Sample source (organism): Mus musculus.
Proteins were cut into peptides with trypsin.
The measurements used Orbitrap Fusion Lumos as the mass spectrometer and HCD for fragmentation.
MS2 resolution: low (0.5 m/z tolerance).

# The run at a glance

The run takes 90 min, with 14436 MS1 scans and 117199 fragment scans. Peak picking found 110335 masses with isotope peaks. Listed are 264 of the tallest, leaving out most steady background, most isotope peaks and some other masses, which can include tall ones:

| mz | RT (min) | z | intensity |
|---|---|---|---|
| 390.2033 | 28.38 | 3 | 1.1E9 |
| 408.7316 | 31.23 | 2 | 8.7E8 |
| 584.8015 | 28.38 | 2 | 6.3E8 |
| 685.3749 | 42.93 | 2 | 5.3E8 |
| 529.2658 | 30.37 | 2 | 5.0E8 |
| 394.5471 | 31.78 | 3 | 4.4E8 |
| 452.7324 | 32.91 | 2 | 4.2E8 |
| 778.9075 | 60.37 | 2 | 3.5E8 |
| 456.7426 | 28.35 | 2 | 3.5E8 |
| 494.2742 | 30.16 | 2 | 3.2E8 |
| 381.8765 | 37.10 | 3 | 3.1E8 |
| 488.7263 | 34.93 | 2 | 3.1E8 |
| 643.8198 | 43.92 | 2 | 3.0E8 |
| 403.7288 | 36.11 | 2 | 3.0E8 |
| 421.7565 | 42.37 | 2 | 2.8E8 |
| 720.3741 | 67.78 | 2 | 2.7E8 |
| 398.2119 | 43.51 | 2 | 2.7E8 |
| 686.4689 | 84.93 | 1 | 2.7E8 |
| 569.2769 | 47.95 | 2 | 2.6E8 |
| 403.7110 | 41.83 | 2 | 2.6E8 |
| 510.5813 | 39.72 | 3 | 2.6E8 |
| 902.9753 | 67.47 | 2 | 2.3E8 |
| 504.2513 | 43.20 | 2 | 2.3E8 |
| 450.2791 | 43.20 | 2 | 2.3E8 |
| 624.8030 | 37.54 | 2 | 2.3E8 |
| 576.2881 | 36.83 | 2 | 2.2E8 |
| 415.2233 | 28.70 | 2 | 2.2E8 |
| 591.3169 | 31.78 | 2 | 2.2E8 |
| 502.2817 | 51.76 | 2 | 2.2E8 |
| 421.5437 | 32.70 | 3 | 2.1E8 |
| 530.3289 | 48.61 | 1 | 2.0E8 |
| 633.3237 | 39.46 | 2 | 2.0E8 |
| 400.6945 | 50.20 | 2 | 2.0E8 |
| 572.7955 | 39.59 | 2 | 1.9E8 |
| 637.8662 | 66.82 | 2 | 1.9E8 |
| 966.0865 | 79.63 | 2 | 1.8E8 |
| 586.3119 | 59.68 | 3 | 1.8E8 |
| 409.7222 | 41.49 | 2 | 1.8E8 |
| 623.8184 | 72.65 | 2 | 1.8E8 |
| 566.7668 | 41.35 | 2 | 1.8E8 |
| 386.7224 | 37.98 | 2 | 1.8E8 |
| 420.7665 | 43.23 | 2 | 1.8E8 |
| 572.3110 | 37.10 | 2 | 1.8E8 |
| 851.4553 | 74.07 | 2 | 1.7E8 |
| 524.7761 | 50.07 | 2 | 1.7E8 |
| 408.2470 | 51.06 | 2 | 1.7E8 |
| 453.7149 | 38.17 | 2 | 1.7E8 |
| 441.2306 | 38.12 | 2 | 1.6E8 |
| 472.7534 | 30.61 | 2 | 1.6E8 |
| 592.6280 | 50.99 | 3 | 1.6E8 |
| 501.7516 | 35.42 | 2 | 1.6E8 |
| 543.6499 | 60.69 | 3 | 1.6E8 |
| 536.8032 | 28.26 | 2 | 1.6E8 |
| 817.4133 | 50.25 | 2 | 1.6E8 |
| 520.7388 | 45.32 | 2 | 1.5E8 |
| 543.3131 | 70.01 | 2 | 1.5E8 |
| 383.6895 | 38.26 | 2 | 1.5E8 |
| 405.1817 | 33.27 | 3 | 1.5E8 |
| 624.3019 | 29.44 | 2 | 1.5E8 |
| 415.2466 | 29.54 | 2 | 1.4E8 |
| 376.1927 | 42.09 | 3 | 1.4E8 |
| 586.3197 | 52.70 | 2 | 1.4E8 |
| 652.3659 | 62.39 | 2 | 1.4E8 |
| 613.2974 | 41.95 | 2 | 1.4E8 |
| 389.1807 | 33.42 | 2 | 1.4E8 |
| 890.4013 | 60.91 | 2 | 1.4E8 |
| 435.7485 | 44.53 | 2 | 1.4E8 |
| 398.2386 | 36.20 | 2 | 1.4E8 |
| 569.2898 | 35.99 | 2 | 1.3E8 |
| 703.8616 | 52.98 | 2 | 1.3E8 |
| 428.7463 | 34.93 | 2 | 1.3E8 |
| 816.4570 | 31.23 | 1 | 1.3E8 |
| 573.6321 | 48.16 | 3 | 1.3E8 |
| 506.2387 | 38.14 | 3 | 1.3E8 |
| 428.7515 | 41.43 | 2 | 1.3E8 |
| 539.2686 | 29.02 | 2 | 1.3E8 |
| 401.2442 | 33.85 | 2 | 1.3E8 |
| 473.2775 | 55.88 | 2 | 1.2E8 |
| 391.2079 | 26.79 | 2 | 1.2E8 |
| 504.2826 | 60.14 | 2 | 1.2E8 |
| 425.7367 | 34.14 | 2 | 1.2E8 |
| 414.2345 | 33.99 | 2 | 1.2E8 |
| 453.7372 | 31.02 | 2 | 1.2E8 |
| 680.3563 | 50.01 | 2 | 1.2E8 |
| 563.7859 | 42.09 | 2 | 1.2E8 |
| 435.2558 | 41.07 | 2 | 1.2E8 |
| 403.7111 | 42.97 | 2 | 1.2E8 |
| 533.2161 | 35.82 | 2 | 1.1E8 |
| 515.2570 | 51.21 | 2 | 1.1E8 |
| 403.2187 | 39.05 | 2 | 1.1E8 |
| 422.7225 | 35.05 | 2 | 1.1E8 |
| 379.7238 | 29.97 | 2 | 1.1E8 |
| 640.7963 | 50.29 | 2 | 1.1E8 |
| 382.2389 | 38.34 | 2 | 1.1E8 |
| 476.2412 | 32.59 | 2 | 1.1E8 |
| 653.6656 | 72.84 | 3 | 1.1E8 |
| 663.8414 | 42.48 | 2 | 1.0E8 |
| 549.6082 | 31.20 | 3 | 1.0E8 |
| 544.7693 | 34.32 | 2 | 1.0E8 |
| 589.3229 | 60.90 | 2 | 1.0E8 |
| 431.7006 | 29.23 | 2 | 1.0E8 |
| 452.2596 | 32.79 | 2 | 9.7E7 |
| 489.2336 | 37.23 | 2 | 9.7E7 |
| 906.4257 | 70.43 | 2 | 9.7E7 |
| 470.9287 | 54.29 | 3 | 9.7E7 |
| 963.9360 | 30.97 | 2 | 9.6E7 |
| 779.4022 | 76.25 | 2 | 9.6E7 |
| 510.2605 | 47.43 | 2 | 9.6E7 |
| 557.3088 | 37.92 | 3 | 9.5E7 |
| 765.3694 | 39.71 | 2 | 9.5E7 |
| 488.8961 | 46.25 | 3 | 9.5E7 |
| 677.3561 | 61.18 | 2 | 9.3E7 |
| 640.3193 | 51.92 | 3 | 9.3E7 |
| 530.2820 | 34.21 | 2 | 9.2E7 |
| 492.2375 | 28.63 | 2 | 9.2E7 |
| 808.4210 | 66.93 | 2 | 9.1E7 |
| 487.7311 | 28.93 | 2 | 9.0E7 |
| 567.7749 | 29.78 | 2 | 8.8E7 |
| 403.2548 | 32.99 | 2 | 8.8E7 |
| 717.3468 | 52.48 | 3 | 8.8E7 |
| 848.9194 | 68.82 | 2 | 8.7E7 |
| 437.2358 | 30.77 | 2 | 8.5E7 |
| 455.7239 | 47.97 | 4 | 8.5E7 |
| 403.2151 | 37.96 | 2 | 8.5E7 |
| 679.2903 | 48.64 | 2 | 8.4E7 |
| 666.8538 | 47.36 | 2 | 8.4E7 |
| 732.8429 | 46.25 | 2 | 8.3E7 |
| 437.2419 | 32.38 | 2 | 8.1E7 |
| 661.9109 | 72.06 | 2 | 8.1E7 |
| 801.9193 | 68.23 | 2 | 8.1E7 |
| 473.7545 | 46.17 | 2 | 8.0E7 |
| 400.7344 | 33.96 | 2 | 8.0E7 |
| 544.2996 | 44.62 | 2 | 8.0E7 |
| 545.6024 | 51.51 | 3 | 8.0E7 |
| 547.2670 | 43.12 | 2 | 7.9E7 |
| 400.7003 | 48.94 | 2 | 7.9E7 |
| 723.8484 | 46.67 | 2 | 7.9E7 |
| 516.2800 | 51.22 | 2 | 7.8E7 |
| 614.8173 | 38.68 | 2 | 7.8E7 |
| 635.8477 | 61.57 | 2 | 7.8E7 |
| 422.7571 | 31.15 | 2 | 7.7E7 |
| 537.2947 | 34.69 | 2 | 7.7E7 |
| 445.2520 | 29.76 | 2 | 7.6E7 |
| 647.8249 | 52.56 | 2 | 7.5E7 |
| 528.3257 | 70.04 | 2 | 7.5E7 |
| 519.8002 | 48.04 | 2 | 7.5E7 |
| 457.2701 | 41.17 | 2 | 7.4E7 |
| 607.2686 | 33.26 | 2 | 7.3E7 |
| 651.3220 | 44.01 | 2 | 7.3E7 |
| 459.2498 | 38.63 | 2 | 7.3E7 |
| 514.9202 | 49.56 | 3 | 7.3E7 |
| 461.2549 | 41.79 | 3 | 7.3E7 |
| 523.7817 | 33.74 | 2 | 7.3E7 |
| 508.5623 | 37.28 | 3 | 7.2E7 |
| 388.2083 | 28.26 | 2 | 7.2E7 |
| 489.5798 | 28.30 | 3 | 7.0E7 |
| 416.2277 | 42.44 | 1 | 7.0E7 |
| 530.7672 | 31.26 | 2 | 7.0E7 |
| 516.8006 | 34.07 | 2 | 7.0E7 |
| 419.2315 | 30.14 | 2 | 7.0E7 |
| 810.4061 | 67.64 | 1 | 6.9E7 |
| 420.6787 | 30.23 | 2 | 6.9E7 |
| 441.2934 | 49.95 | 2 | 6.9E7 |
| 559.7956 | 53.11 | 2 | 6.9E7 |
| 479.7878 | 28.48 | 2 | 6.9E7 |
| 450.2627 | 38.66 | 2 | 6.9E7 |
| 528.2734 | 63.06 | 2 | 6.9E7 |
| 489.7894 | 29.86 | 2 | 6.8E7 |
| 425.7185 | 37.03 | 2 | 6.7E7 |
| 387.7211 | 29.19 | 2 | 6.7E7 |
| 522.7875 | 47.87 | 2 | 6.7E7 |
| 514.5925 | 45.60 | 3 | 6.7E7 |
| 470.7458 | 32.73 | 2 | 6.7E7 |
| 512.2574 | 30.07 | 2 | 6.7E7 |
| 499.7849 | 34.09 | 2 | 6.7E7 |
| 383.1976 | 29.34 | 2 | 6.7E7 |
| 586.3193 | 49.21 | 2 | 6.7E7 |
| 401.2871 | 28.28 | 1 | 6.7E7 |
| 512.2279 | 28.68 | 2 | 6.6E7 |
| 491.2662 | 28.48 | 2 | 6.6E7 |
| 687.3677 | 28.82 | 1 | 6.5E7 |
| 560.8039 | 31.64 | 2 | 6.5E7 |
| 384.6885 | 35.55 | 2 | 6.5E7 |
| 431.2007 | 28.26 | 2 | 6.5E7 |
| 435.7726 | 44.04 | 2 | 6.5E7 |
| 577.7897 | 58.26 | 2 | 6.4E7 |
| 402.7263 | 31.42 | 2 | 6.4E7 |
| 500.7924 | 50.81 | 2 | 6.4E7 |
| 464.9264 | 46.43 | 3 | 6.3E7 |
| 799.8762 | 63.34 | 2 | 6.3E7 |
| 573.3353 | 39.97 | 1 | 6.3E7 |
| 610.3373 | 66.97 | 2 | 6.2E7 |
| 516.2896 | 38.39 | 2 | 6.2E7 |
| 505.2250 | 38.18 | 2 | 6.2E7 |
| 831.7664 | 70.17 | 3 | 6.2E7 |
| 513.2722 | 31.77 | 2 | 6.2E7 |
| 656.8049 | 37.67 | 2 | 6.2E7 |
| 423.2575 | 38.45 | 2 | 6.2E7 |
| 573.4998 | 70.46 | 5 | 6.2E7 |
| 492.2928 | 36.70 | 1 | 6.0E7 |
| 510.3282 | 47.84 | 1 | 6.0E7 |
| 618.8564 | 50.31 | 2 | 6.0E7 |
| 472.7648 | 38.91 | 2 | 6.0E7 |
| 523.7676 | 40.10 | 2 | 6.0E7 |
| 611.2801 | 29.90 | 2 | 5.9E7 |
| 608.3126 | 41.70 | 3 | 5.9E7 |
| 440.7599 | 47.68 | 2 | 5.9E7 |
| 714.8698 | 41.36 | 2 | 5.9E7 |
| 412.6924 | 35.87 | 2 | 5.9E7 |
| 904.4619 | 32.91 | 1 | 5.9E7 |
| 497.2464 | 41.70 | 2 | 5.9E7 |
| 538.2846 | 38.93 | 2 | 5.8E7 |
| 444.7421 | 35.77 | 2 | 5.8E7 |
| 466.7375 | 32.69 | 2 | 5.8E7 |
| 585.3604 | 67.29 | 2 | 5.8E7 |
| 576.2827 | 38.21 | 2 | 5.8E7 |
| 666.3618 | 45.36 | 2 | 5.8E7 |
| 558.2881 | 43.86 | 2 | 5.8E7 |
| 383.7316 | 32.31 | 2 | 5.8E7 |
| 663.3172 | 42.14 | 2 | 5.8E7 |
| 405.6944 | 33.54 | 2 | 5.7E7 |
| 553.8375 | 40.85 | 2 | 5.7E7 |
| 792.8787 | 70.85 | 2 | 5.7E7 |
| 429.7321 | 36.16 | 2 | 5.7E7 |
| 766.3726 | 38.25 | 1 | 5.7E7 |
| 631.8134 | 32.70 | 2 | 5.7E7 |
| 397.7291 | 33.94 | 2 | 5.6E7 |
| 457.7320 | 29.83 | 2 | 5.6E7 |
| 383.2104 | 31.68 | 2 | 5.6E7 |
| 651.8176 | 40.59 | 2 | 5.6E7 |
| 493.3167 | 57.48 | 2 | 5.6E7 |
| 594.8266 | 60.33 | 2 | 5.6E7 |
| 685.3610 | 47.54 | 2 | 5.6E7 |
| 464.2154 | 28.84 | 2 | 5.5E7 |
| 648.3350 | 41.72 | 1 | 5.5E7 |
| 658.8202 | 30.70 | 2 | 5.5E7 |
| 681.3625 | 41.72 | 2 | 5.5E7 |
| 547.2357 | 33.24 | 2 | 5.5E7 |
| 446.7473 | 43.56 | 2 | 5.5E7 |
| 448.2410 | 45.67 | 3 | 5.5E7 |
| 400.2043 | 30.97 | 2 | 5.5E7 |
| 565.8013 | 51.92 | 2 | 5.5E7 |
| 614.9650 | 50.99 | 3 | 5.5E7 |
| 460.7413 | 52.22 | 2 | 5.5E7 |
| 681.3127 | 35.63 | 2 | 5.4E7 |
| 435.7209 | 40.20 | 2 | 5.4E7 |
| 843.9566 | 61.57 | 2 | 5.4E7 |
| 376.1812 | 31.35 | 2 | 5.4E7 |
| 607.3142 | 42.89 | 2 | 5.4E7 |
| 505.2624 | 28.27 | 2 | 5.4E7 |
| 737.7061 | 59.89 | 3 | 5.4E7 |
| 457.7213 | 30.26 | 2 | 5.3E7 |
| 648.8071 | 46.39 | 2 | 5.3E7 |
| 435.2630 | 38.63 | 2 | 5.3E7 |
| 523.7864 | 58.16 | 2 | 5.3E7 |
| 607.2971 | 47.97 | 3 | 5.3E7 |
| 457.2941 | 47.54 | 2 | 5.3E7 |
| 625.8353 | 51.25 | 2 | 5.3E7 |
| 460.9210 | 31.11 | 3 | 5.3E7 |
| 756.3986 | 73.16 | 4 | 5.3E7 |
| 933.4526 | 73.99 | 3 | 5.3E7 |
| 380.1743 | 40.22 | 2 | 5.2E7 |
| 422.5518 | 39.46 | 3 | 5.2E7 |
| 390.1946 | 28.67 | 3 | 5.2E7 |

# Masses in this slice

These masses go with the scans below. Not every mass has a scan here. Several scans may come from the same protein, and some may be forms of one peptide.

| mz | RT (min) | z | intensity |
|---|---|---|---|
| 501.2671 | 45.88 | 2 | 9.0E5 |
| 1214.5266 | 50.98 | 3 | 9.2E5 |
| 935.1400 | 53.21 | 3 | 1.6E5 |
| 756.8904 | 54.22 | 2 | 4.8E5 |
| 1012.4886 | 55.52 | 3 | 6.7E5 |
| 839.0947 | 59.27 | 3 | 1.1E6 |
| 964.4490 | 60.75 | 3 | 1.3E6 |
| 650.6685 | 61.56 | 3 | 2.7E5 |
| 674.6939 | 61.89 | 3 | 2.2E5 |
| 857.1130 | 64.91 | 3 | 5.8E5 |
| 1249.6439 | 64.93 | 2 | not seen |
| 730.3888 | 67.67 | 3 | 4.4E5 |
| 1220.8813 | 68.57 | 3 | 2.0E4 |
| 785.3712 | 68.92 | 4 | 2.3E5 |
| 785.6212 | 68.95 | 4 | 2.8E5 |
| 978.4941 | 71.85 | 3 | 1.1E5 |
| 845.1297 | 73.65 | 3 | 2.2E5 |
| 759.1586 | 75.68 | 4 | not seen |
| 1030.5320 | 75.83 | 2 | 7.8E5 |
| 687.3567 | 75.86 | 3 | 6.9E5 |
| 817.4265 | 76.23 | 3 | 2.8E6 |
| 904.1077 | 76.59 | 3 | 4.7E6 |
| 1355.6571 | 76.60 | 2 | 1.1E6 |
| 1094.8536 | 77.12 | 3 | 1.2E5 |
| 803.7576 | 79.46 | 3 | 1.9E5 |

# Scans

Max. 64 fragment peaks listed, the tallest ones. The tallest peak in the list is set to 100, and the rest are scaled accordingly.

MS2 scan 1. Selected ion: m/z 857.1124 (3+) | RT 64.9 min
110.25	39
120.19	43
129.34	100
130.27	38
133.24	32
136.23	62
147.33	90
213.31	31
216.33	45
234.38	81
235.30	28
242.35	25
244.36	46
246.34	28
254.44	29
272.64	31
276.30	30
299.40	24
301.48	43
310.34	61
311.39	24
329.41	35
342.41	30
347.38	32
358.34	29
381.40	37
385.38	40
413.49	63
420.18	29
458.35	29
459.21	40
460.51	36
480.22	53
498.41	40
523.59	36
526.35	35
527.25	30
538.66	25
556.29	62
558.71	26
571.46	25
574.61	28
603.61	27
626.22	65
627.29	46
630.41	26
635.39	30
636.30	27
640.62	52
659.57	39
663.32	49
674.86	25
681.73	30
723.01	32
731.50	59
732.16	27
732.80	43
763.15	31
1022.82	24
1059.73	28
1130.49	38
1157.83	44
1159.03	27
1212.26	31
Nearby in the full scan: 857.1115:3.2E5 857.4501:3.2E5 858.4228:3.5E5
Peptide call: none found

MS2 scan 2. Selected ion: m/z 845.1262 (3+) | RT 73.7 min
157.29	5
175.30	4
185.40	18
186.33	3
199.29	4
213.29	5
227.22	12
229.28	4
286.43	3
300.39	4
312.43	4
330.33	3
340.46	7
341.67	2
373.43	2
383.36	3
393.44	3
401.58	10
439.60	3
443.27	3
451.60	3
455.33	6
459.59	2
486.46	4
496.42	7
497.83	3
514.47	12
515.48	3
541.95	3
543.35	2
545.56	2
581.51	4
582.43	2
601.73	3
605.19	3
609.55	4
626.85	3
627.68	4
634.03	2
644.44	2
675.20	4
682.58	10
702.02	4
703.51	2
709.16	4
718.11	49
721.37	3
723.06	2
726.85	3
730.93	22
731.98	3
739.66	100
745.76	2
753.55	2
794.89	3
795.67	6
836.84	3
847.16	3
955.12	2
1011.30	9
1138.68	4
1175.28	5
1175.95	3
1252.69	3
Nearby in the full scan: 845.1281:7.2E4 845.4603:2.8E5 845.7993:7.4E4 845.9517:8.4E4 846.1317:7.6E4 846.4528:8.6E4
Peptide call: ALDTLIQSGPALSHLVSQTAAQVGR - 70%
Interpreted peaks:
mz,ion
739.66,y22-H2O³⁺
185.40,b2
514.47,b5
401.58,b4
496.42,b5-H2O
1175.28,y23²⁺
300.39,b3
627.68,b6
609.55,b6-H2O
175.30,y1
383.36,b4-H2O
601.73,y6
515.48,b5 M+1
634.03,y12²⁺

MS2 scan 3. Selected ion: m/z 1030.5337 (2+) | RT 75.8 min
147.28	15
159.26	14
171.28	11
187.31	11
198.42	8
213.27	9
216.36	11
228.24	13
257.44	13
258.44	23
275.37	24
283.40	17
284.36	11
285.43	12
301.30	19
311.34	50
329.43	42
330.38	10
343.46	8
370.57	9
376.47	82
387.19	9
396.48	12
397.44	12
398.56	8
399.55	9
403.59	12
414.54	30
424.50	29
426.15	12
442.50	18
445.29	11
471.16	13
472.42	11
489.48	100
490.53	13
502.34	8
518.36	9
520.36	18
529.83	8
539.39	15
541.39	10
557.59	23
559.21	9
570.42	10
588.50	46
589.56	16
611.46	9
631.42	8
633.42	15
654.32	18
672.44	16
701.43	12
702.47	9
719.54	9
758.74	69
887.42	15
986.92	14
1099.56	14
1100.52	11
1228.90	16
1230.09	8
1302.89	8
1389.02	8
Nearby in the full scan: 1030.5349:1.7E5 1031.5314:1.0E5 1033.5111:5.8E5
Peptide call: LGGTIDDC[Carbamidomethyl]ELVEGLVLTQK - 99%
Interpreted peaks:
mz,ion
489.48,y4
376.47,y3
758.74,y7
311.34,b4-H2O
588.50,y5
329.43,b4
414.54,a5
424.50,b5-H2O
275.37,y2
557.59,b6
301.30,a4
442.50,b5
672.44,b7
1228.90,y11
589.56,y5 M+1
539.39,b6-H2O
147.28,y1
986.92,y9
228.24,b3
257.44,y2-H2O
490.53,y4 M+1
701.43,y6
171.28,b2
472.42,y4-NH3
1302.89,b12
1230.09,y11 M+1
1389.02,y12

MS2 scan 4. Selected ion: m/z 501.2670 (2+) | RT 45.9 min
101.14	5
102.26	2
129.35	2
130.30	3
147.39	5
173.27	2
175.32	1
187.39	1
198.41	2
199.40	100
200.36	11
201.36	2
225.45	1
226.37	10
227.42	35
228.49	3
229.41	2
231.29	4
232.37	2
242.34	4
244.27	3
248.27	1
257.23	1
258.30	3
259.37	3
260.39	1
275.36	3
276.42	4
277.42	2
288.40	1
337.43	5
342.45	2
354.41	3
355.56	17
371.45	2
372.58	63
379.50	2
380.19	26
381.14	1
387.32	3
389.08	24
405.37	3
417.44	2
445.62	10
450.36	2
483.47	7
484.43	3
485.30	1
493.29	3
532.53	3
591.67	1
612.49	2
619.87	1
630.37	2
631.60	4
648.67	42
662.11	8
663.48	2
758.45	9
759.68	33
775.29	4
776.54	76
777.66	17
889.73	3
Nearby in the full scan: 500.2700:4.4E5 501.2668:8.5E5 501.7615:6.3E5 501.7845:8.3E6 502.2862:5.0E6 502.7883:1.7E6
Peptide call: TASELQQPK - 98%
Interpreted peaks:
mz,ion
372.58,y3
389.08,b4
226.37,y2-H2O
758.45,b7
483.47,y4-NH3
147.39,y1
242.34,b3-H2O
244.27,y2
354.41,y3-H2O
130.30,y1-NH3
129.35,y1-H2O

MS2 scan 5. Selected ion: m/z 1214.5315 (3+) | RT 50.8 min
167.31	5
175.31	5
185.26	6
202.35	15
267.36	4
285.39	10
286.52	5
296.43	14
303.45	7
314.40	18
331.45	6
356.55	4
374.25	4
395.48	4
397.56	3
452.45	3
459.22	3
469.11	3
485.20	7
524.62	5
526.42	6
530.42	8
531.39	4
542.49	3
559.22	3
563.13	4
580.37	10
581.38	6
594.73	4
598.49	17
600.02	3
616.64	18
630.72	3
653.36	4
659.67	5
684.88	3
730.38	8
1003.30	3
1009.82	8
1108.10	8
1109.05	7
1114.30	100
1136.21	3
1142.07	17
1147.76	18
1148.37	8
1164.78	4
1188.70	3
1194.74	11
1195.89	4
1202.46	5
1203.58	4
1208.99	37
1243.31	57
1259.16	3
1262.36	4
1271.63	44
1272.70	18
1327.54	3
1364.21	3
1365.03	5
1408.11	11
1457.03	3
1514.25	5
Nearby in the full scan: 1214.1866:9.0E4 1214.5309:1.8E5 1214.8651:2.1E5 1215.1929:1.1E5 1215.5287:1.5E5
Peptide call: not identified

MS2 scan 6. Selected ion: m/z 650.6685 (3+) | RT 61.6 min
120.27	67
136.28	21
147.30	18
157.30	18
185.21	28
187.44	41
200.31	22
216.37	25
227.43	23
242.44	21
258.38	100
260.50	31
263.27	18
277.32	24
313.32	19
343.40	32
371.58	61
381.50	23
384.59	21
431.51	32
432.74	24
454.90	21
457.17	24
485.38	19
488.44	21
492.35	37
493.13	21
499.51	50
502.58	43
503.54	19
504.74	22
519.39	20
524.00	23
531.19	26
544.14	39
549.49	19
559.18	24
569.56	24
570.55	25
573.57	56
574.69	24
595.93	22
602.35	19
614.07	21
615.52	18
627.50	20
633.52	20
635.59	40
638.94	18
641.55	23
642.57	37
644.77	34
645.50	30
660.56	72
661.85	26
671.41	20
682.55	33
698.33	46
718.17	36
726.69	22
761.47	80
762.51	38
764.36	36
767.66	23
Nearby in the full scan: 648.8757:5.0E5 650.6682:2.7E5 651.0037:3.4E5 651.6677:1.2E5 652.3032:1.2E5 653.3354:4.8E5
Peptide call: ADALQAGASQFETSAAK[Carbamyl]LK - 90%
Interpreted peaks:
mz,ion
258.38,b3
761.47,y7
660.56,y6
120.27,imm(F)
371.58,b4
573.57,y5
499.51,b5
502.58,y4
187.44,b2
762.51,y7 M+1
431.51,y3
260.50,y2
531.19,b11²⁺
570.55,b6
574.69,y5 M+1
726.69,y14²⁺
384.59,b9-H2O²⁺
242.44,y2-H2O
519.39,y9²⁺
503.54,y4 M+1
147.30,y1

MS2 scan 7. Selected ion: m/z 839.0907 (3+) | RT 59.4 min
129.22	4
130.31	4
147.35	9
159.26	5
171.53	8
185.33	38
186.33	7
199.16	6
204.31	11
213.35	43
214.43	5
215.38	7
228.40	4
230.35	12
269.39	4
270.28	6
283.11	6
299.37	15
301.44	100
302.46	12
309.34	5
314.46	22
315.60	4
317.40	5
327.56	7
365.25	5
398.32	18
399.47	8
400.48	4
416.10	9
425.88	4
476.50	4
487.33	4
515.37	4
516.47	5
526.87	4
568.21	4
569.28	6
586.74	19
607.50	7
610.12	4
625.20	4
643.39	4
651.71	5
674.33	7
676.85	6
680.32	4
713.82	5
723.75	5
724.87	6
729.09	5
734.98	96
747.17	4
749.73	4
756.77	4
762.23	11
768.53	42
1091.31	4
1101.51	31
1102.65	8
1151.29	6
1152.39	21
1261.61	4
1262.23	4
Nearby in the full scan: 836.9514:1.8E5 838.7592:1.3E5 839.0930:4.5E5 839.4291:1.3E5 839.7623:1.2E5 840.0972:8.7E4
Peptide call: VLTPTQVM[Oxidation]N[Deamidated]RPSSISWDGLDPGK - 40%; or VLTPTQ[Deamidated]VM[Oxidation]NRPSSISWDGLDPGK - 30%; or VLTPTQVM[Oxidation]NRPSSISWDGLDPGK picked at isotope +1 - 15%
Interpreted peaks for the leading candidate:
mz,ion
301.44,y3
734.98,y20³⁺
213.35,b2
768.53,y21³⁺
185.33,a2
1101.51,y20²⁺
314.46,b3
1152.39,y21²⁺
398.32,y4-H2O
204.31,y2
147.35,y1
159.26,imm(W)

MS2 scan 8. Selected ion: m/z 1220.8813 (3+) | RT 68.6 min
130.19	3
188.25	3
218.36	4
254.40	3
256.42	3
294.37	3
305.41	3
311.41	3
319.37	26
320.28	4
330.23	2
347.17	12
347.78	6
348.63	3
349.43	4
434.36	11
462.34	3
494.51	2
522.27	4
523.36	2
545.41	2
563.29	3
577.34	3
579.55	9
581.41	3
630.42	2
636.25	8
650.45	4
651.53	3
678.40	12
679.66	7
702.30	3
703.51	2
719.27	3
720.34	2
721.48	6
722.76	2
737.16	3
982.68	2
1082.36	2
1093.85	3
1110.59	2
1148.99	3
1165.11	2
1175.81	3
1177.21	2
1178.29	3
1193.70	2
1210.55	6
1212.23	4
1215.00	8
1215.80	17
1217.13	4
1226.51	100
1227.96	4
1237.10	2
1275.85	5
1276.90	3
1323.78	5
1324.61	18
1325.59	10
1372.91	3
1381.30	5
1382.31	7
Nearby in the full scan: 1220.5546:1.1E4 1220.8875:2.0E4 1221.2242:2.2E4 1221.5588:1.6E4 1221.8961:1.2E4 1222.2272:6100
Peptide call: C[Carbamidomethyl]WSSDTYNPVPGVMHGVPSSN[Deamidated]NYQGGFGTTLMAK - 40%; or C[Carbamidomethyl]WSSDTYNPVPGVMHGVPSSNN[Deamidated]YQGGFGTTLMAK - 35%
Interpreted peaks for the leading candidate:
mz,ion
1226.51,y24²⁺
1324.61,y26²⁺
347.17,b2
434.36,b3
636.25,b5
1210.55,b10
721.48,y7
1381.30,y27²⁺
1275.85,y25²⁺
218.36,y2
130.19,y1-NH3
462.34,y4
545.41,y5-H2O
1110.59,y11
982.68,y10

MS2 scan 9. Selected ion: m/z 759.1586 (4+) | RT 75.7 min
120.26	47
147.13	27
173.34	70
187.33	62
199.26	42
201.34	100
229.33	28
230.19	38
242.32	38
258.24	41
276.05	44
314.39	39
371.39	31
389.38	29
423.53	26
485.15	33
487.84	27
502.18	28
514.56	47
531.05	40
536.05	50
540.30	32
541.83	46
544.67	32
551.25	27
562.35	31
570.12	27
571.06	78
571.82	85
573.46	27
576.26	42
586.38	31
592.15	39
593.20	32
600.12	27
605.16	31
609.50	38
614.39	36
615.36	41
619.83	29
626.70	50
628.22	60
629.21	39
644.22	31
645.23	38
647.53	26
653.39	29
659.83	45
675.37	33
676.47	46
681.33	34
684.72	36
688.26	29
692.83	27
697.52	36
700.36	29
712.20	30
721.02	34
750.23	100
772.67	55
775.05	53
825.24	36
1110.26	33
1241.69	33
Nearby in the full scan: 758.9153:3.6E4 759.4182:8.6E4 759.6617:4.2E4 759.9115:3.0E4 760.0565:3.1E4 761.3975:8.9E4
Peptide call: SIIQEFPEITILTTEVHPVAPTHFGQ[Deamidated]K - 70%; or SIIQEFPEITILTTEVHPVAPTHFGQK picked at isotope +1 - 15%
Interpreted peaks for the leading candidate:
mz,ion
201.34,b2
775.05,y14²⁺
120.26,imm(F)
659.83,y18³⁺ or y12²⁺
276.05,y2
258.24,y2-H2O
314.39,b3
697.52,y19³⁺
1110.26,y20²⁺ or b20²⁺
700.36,b6-H2O or y6-H2O
147.13,y1
692.83,b12²⁺

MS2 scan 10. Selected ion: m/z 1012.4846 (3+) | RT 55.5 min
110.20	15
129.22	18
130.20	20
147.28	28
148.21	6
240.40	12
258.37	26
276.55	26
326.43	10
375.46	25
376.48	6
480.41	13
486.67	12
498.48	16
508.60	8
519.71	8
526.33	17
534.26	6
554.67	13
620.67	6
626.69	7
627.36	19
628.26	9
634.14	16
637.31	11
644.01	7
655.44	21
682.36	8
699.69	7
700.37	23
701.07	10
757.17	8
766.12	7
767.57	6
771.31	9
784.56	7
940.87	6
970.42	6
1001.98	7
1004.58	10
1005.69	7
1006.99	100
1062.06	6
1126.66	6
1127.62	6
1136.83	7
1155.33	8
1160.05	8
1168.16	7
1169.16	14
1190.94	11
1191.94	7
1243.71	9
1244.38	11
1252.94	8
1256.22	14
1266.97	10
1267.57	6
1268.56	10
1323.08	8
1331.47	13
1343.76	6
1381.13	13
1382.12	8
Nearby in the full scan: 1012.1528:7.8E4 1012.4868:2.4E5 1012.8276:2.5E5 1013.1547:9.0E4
Peptide call: no peptide assigned

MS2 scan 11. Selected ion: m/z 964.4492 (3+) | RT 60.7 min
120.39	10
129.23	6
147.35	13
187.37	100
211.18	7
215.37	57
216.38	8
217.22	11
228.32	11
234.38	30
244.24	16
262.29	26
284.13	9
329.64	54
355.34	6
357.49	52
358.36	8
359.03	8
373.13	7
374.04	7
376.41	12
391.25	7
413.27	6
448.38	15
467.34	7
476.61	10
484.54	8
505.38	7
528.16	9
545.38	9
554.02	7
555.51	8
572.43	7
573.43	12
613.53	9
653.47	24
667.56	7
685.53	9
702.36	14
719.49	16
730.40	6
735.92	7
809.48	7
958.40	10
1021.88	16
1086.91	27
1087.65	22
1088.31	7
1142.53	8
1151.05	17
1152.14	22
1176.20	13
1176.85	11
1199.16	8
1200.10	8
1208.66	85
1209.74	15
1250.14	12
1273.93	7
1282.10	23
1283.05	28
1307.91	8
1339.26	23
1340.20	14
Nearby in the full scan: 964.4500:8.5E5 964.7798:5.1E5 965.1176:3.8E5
Peptide call: TLNFNEEGDAEEAM[Oxidation]VDNWRPAQPLK picked at isotope +1 - 30%
Interpreted peaks:
mz,ion
187.37,a2
215.37,b2
357.49,y3
1086.91,y19²⁺
653.47,y6
1151.05,y20²⁺
719.49,b6
147.35,y1
573.43,b5-NH3
120.39,imm(F)
958.40,precursor-H2O³⁺
555.51,y9²⁺
358.36,y3 M+1
572.43,b5-H2O
129.23,y1-H2O

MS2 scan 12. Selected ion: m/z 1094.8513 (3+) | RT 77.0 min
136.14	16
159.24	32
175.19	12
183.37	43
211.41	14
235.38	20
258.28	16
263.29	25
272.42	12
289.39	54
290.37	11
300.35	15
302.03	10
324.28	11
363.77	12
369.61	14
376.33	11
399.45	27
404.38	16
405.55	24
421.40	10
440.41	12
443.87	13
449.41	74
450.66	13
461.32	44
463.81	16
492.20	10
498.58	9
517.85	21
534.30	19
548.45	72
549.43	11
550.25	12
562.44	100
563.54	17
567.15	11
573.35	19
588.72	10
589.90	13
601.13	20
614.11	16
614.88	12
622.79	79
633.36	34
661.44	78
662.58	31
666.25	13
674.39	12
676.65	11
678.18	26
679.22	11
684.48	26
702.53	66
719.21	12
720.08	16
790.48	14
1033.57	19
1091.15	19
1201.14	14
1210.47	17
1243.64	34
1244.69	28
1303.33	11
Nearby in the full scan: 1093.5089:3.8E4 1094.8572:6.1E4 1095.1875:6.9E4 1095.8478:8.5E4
Peptide call: YVWLVYEQEQPLSC[Carbamidomethyl]DEPILSNK[Carbamyl]SGDNR - 85%
Interpreted peaks:
mz,ion
562.44,b4
622.79,y11²⁺
661.44,b5
449.41,b3
548.45,y5
289.39,y2
461.32,y4
1243.64,y11
159.24,imm(W)
662.58,b5 M+1
1244.69,y11 M+1
263.29,b2
235.38,a2
1033.57,y9
563.54,b4 M+1
404.38,y3
136.14,imm(Y)
550.25,y14³⁺
175.19,y1
549.43,y5 M+1
421.40,a3

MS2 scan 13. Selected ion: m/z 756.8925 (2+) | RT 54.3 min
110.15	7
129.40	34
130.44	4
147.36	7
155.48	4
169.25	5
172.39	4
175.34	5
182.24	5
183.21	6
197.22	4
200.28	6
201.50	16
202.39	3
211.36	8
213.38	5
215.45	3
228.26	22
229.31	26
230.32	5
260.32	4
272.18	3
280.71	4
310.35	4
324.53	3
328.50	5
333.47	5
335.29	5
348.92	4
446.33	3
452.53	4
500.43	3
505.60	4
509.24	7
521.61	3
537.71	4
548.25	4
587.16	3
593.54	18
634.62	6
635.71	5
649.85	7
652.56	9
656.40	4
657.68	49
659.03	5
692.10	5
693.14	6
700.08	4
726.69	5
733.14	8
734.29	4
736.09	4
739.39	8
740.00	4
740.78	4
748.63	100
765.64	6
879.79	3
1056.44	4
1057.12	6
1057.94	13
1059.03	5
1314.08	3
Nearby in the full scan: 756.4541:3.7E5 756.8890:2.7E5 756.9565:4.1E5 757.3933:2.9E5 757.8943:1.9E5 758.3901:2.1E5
Peptide call: QAPSLHNLFAVC[Carbamidomethyl]R - 98%
Interpreted peaks:
mz,ion
657.68,y11²⁺
652.56,y5
634.62,b6
183.21,b2-NH3
765.64,y6
200.28,b2
693.14,y12²⁺
182.24,b2-H2O
335.29,y2
175.34,y1
172.39,a2
505.60,y4
879.79,y7

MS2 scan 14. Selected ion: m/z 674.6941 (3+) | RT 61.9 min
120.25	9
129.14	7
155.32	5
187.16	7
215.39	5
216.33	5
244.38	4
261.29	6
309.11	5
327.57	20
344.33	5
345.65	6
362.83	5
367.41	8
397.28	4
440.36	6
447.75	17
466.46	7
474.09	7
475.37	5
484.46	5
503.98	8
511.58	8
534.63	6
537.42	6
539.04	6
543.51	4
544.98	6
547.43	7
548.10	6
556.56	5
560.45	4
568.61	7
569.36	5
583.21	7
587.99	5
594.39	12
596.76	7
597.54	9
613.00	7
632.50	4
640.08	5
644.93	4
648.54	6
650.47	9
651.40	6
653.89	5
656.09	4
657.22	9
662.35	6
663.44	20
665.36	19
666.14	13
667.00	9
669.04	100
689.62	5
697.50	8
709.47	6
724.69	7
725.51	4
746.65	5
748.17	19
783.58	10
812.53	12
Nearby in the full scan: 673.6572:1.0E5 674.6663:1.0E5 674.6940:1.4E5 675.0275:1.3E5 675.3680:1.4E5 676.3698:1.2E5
Peptide call: QSQLATEEIQGLHLELGR - 99%
Interpreted peaks:
mz,ion
669.04,precursor-H2O³⁺
748.17,y13²⁺
447.75,y8²⁺
783.58,y14²⁺
697.50,y12²⁺

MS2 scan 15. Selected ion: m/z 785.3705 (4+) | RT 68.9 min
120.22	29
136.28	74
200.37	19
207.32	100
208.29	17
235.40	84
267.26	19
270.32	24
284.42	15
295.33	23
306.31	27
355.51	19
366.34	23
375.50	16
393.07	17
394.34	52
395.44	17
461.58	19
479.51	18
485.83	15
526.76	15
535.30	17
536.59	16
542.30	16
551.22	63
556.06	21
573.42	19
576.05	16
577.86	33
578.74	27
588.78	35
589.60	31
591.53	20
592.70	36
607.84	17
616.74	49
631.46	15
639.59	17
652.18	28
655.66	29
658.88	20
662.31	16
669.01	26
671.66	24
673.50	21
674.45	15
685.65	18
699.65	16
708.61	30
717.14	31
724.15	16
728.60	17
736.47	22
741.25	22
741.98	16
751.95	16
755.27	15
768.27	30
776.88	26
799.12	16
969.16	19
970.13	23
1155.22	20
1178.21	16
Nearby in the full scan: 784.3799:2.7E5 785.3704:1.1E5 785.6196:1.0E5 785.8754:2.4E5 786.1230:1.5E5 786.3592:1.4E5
Peptide call: AYAANSHQEQMLAQYVESFTQGSIEAHK - 90%
Interpreted peaks:
mz,ion
207.32,a2
235.40,b2
136.28,imm(Y)
551.22,b10²⁺
616.74,b11²⁺
717.14,y13²⁺
708.61,b13²⁺
120.22,imm(F)
306.31,b3
969.16,y26³⁺
267.26,y2-NH3
355.51,y3
284.42,y2

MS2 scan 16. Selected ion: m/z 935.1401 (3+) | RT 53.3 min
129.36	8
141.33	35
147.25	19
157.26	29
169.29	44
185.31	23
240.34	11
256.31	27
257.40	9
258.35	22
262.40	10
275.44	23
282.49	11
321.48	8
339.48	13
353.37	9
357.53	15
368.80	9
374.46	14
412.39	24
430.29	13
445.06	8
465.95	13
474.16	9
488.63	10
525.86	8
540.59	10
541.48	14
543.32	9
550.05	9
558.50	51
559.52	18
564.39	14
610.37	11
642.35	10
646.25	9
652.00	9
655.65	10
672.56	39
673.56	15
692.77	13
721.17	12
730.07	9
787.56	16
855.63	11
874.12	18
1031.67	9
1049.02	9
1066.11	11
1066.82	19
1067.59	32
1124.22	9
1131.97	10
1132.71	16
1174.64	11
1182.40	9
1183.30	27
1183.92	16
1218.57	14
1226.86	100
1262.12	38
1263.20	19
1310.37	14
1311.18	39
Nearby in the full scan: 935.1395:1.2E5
Peptide call: LAPASTMASQRPVSSTGINFDNPSVQK - 99%
Interpreted peaks:
mz,ion
558.50,y5
672.56,y6
157.26,a2
412.39,a5
275.44,y2
185.31,b2
258.35,y2-NH3
147.25,y1
1066.82,y20²⁺ or b21²⁺
559.52,y5 M+1
874.12,y25³⁺
787.56,y7
673.56,y6 M+1
374.46,y3
1310.37,y25²⁺
541.48,b6
282.49,b3
353.37,b4
129.36,y1-H2O

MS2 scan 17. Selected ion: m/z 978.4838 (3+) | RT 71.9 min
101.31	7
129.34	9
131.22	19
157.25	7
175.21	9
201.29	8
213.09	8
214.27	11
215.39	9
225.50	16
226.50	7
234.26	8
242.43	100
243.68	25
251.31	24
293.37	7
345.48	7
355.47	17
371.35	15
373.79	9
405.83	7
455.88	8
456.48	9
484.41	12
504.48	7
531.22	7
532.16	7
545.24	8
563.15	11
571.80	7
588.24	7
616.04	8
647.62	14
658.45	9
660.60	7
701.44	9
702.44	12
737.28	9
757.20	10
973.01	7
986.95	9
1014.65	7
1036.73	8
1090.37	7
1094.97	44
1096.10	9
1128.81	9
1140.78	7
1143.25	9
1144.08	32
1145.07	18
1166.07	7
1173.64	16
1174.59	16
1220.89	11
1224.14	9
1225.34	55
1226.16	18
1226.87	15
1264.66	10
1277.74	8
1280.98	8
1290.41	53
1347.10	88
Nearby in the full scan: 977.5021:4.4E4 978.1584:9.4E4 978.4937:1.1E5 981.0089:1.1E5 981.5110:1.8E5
Peptide call: EEDLEDGSKGGGDILKSLENTVTTAINK - 50%; or LQLEYVDVVFANRPDPNTPMEETVR picked at isotope +1 - 25%
Interpreted peaks for the leading candidate:
mz,ion
1290.41,y12
1094.97,b21²⁺
1144.08,b22²⁺
131.22,y2²⁺
647.62,y6
373.79,y7²⁺
658.45,b19³⁺
1224.14,y24²⁺
986.95,b19²⁺

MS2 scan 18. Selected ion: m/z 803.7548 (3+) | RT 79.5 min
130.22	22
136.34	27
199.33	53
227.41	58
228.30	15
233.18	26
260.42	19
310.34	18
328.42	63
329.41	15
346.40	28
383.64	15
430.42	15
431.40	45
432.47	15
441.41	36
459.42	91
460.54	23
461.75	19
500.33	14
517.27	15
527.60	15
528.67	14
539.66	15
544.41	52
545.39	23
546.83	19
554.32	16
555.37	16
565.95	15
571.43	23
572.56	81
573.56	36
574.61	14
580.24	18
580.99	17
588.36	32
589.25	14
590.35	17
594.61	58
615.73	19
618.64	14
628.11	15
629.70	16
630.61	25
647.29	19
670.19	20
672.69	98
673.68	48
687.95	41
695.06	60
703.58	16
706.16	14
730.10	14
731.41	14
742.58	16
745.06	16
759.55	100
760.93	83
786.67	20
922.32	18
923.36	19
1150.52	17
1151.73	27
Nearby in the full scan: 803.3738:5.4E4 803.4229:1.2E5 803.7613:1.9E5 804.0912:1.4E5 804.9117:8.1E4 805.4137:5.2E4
Peptide call: IITMLPSSMNAVEVYSGANGILK picked at isotope +1 - 55%; or IITMLPSSMN[Deamidated]AVEVYSGANGILK - 30%
Interpreted peaks for the leading candidate:
mz,ion
759.55,y8
672.69,y7
459.42,b4
572.56,b5
328.42,b3
227.41,b2
199.33,a2
544.41,y5
673.68,y7 M+1
441.41,b4-H2O
573.56,b5 M+1
136.34,imm(Y)
460.54,b4 M+1
571.43,b11-H2O²⁺
545.39,y5 M+1
130.22,y1-NH3
615.73,y6
260.42,y2
310.34,b3-H2O
742.58,y8-NH3
430.42,y4

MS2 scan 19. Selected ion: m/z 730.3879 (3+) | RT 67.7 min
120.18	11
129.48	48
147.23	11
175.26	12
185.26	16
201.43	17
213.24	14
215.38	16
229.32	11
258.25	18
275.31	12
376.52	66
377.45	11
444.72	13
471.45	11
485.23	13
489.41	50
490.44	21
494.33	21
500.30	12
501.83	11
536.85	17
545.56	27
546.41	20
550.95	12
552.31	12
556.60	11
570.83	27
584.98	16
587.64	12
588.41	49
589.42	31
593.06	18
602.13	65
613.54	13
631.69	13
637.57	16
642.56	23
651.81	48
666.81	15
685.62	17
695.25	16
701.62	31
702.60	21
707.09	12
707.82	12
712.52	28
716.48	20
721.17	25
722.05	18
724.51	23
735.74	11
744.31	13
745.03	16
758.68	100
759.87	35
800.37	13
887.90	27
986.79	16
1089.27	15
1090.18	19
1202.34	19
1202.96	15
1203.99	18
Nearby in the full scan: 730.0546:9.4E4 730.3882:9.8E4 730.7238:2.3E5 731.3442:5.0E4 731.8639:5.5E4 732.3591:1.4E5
Peptide call: KLGGTIDDC[Carbamidomethyl]ELVEGLVLTQK picked at isotope +1 - 90%
Interpreted peaks:
mz,ion
758.68,y7
376.52,y3
602.13,b11²⁺
489.41,y4
588.41,y5
651.81,b12²⁺
759.87,y7 M+1
701.62,y6
545.56,b10²⁺
887.90,y8
724.51,precursor-H2O³⁺
642.56,b12-H2O²⁺
490.44,y4 M+1
258.25,y2-NH3
593.06,b11-H2O²⁺
685.62,b7
695.25,y12²⁺
986.79,y9
444.72,y8²⁺
275.31,y2
707.09,b13-H2O²⁺
377.45,y3 M+1
147.23,y1
735.74,b14-H2O²⁺
471.45,y4-H2O
229.32,b5²⁺

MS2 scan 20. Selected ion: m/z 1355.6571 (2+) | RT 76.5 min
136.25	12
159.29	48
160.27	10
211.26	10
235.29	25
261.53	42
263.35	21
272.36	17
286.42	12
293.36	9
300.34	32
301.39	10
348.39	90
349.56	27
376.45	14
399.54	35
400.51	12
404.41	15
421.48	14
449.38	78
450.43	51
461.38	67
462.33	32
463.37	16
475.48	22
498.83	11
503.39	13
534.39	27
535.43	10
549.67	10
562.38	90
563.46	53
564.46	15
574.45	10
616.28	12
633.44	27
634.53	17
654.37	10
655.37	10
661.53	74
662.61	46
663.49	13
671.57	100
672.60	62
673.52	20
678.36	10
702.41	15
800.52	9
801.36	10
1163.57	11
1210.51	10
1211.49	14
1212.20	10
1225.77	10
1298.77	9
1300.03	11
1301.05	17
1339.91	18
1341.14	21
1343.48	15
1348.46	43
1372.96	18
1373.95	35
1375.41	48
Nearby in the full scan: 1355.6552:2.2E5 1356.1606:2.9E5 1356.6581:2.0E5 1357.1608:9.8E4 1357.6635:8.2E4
Relative to scan 12, the neutral mass is about 572.23 Da lighter. The peaks in common include scan 12's b2, b3, b4 and b5. Shifted by that mass: that scan's y9 to 461.38 (y4 here), y11 to 671.57 (y6 here).
Peptide call: YVWLVYEQEQPLSC[Carbamidomethyl]DEPILSNK - 99%
Interpreted peaks:
mz,ion
671.57,y6
348.39,y3
562.38,b4
449.38,b3
661.53,b5
461.38,y4
159.29,imm(W)
633.44,a5
534.39,a4
235.29,a2
263.35,b2
1372.96,y12
421.48,a3
574.45,y5
800.52,y7

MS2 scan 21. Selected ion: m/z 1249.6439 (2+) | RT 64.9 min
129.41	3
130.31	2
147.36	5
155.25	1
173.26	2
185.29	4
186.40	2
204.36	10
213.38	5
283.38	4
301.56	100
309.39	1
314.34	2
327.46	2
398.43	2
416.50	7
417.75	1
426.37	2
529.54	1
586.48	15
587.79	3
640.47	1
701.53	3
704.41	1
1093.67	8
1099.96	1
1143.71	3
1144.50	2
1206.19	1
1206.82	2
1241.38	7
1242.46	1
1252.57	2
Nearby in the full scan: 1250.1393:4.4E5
Peptide call: VLTPTQVMNRPSSISWDGLDPGK - 99%
Interpreted peaks:
mz,ion
301.56,y3
586.48,y6
204.36,y2
416.50,y4
213.38,b2
147.36,y1
185.29,a2
283.38,y3-H2O
701.53,y7
129.41,y1-H2O
1143.71,y21²⁺
314.34,b3
529.54,y5

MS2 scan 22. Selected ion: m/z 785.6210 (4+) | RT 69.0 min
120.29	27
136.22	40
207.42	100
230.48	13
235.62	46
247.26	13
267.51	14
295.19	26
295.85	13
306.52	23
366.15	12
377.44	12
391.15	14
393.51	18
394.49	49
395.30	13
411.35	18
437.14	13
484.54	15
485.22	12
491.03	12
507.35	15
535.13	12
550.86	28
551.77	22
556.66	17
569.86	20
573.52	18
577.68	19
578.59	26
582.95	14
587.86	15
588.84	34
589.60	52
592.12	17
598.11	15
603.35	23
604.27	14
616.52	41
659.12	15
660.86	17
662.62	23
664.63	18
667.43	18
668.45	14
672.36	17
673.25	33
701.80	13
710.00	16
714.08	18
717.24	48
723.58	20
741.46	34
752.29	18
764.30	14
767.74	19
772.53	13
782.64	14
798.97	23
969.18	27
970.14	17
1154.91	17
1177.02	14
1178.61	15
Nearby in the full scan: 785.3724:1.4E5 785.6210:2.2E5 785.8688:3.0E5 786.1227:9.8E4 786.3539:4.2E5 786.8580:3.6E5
Peptide call: AYAANSHQEQMLAQYVESFTQGSIEAHK picked at isotope +1 - 65%; or AYAANSHQEQMLAQYVESFTQ[Deamidated]GSIEAHK - 10%
Interpreted peaks for the leading candidate:
mz,ion
207.42,a2
717.24,y13²⁺
616.52,b11²⁺
136.22,imm(Y)
741.46,y7
673.25,b12²⁺
969.18,y26³⁺
120.29,imm(F)
578.59,b6
306.52,b3
484.54,y4
772.53,b14²⁺
377.44,b4

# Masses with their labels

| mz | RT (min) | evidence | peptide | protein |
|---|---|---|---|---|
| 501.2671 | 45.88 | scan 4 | TASELQQPK | Pdzrn4 |
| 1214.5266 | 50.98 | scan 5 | unknown | - |
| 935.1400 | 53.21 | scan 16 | LAPASTMASQRPVSSTGINFDNPSVQK | Ncoa5 |
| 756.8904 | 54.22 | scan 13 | QAPSLHNLFAVC[Carbamidomethyl]R | Dnajc6 |
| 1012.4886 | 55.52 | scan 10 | unknown | - |
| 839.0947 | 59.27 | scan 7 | VLTPTQVM[Oxidation]N[Deamidated]RPSSISWDGLDPGK (modification uncertain) | Pebp1 |
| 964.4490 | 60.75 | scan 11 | TLNFNEEGDAEEAM[Oxidation]VDNWRPAQPLK picked at isotope +1 (only a guess) | Ca2, if the peptide is right |
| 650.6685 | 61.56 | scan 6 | ADALQAGASQFETSAAK[Carbamyl]LK | Vamp2 (or a close relative) |
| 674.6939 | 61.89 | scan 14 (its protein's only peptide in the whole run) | QSQLATEEIQGLHLELGR | Nectin1 (rests on one peptide) |
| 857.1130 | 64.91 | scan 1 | unknown | - |
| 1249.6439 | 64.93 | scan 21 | VLTPTQVMNRPSSISWDGLDPGK | Pebp1 |
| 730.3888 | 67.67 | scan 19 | KLGGTIDDC[Carbamidomethyl]ELVEGLVLTQK picked at isotope +1 | Cct4 |
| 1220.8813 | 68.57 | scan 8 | C[Carbamidomethyl]WSSDTYNPVPGVMHGVPSSN[Deamidated]NYQGGFGTTLMAK (only a guess) | Hibadh, if the peptide is right |
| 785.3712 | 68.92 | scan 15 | AYAANSHQEQMLAQYVESFTQGSIEAHK | Dpp3 |
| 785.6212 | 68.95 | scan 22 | AYAANSHQEQMLAQYVESFTQGSIEAHK picked at isotope +1 (uncertain) | Dpp3, if the peptide is right |
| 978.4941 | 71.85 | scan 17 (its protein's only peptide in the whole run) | EEDLEDGSKGGGDILKSLENTVTTAINK (only a guess) | Tshz2, if the peptide is right (rests on one peptide) |
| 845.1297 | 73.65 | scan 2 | ALDTLIQSGPALSHLVSQTAAQVGR (uncertain) | Ncoa5, if the peptide is right |
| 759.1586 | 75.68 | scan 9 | SIIQEFPEITILTTEVHPVAPTHFGQ[Deamidated]K (uncertain) | Uprt, if the peptide is right |
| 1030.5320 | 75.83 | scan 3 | LGGTIDDC[Carbamidomethyl]ELVEGLVLTQK | Cct4 |
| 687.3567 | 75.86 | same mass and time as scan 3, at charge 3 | LGGTIDDC[Carbamidomethyl]ELVEGLVLTQK | Cct4 |
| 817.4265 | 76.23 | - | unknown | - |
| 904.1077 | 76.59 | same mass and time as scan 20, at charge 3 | YVWLVYEQEQPLSC[Carbamidomethyl]DEPILSNK | Pebp1 |
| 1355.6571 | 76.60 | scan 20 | YVWLVYEQEQPLSC[Carbamidomethyl]DEPILSNK | Pebp1 |
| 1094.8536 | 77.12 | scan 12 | YVWLVYEQEQPLSC[Carbamidomethyl]DEPILSNK[Carbamyl]SGDNR | Pebp1 |
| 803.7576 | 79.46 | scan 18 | IITMLPSSMNAVEVYSGANGILK picked at isotope +1 (uncertain) | Hibadh |

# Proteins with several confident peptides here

- Scans 3 and 19: 2 peptides of T-complex protein 1 subunit delta (Cct4, P80315). These scans cover residues 213-232 of its 539 residues.
- Scans 7, 12, 20 and 21: 3 peptides of Phosphatidylethanolamine-binding protein 1 (Pebp1, P70296). These scans cover residues 40-62 and 120-146 of its 187 residues.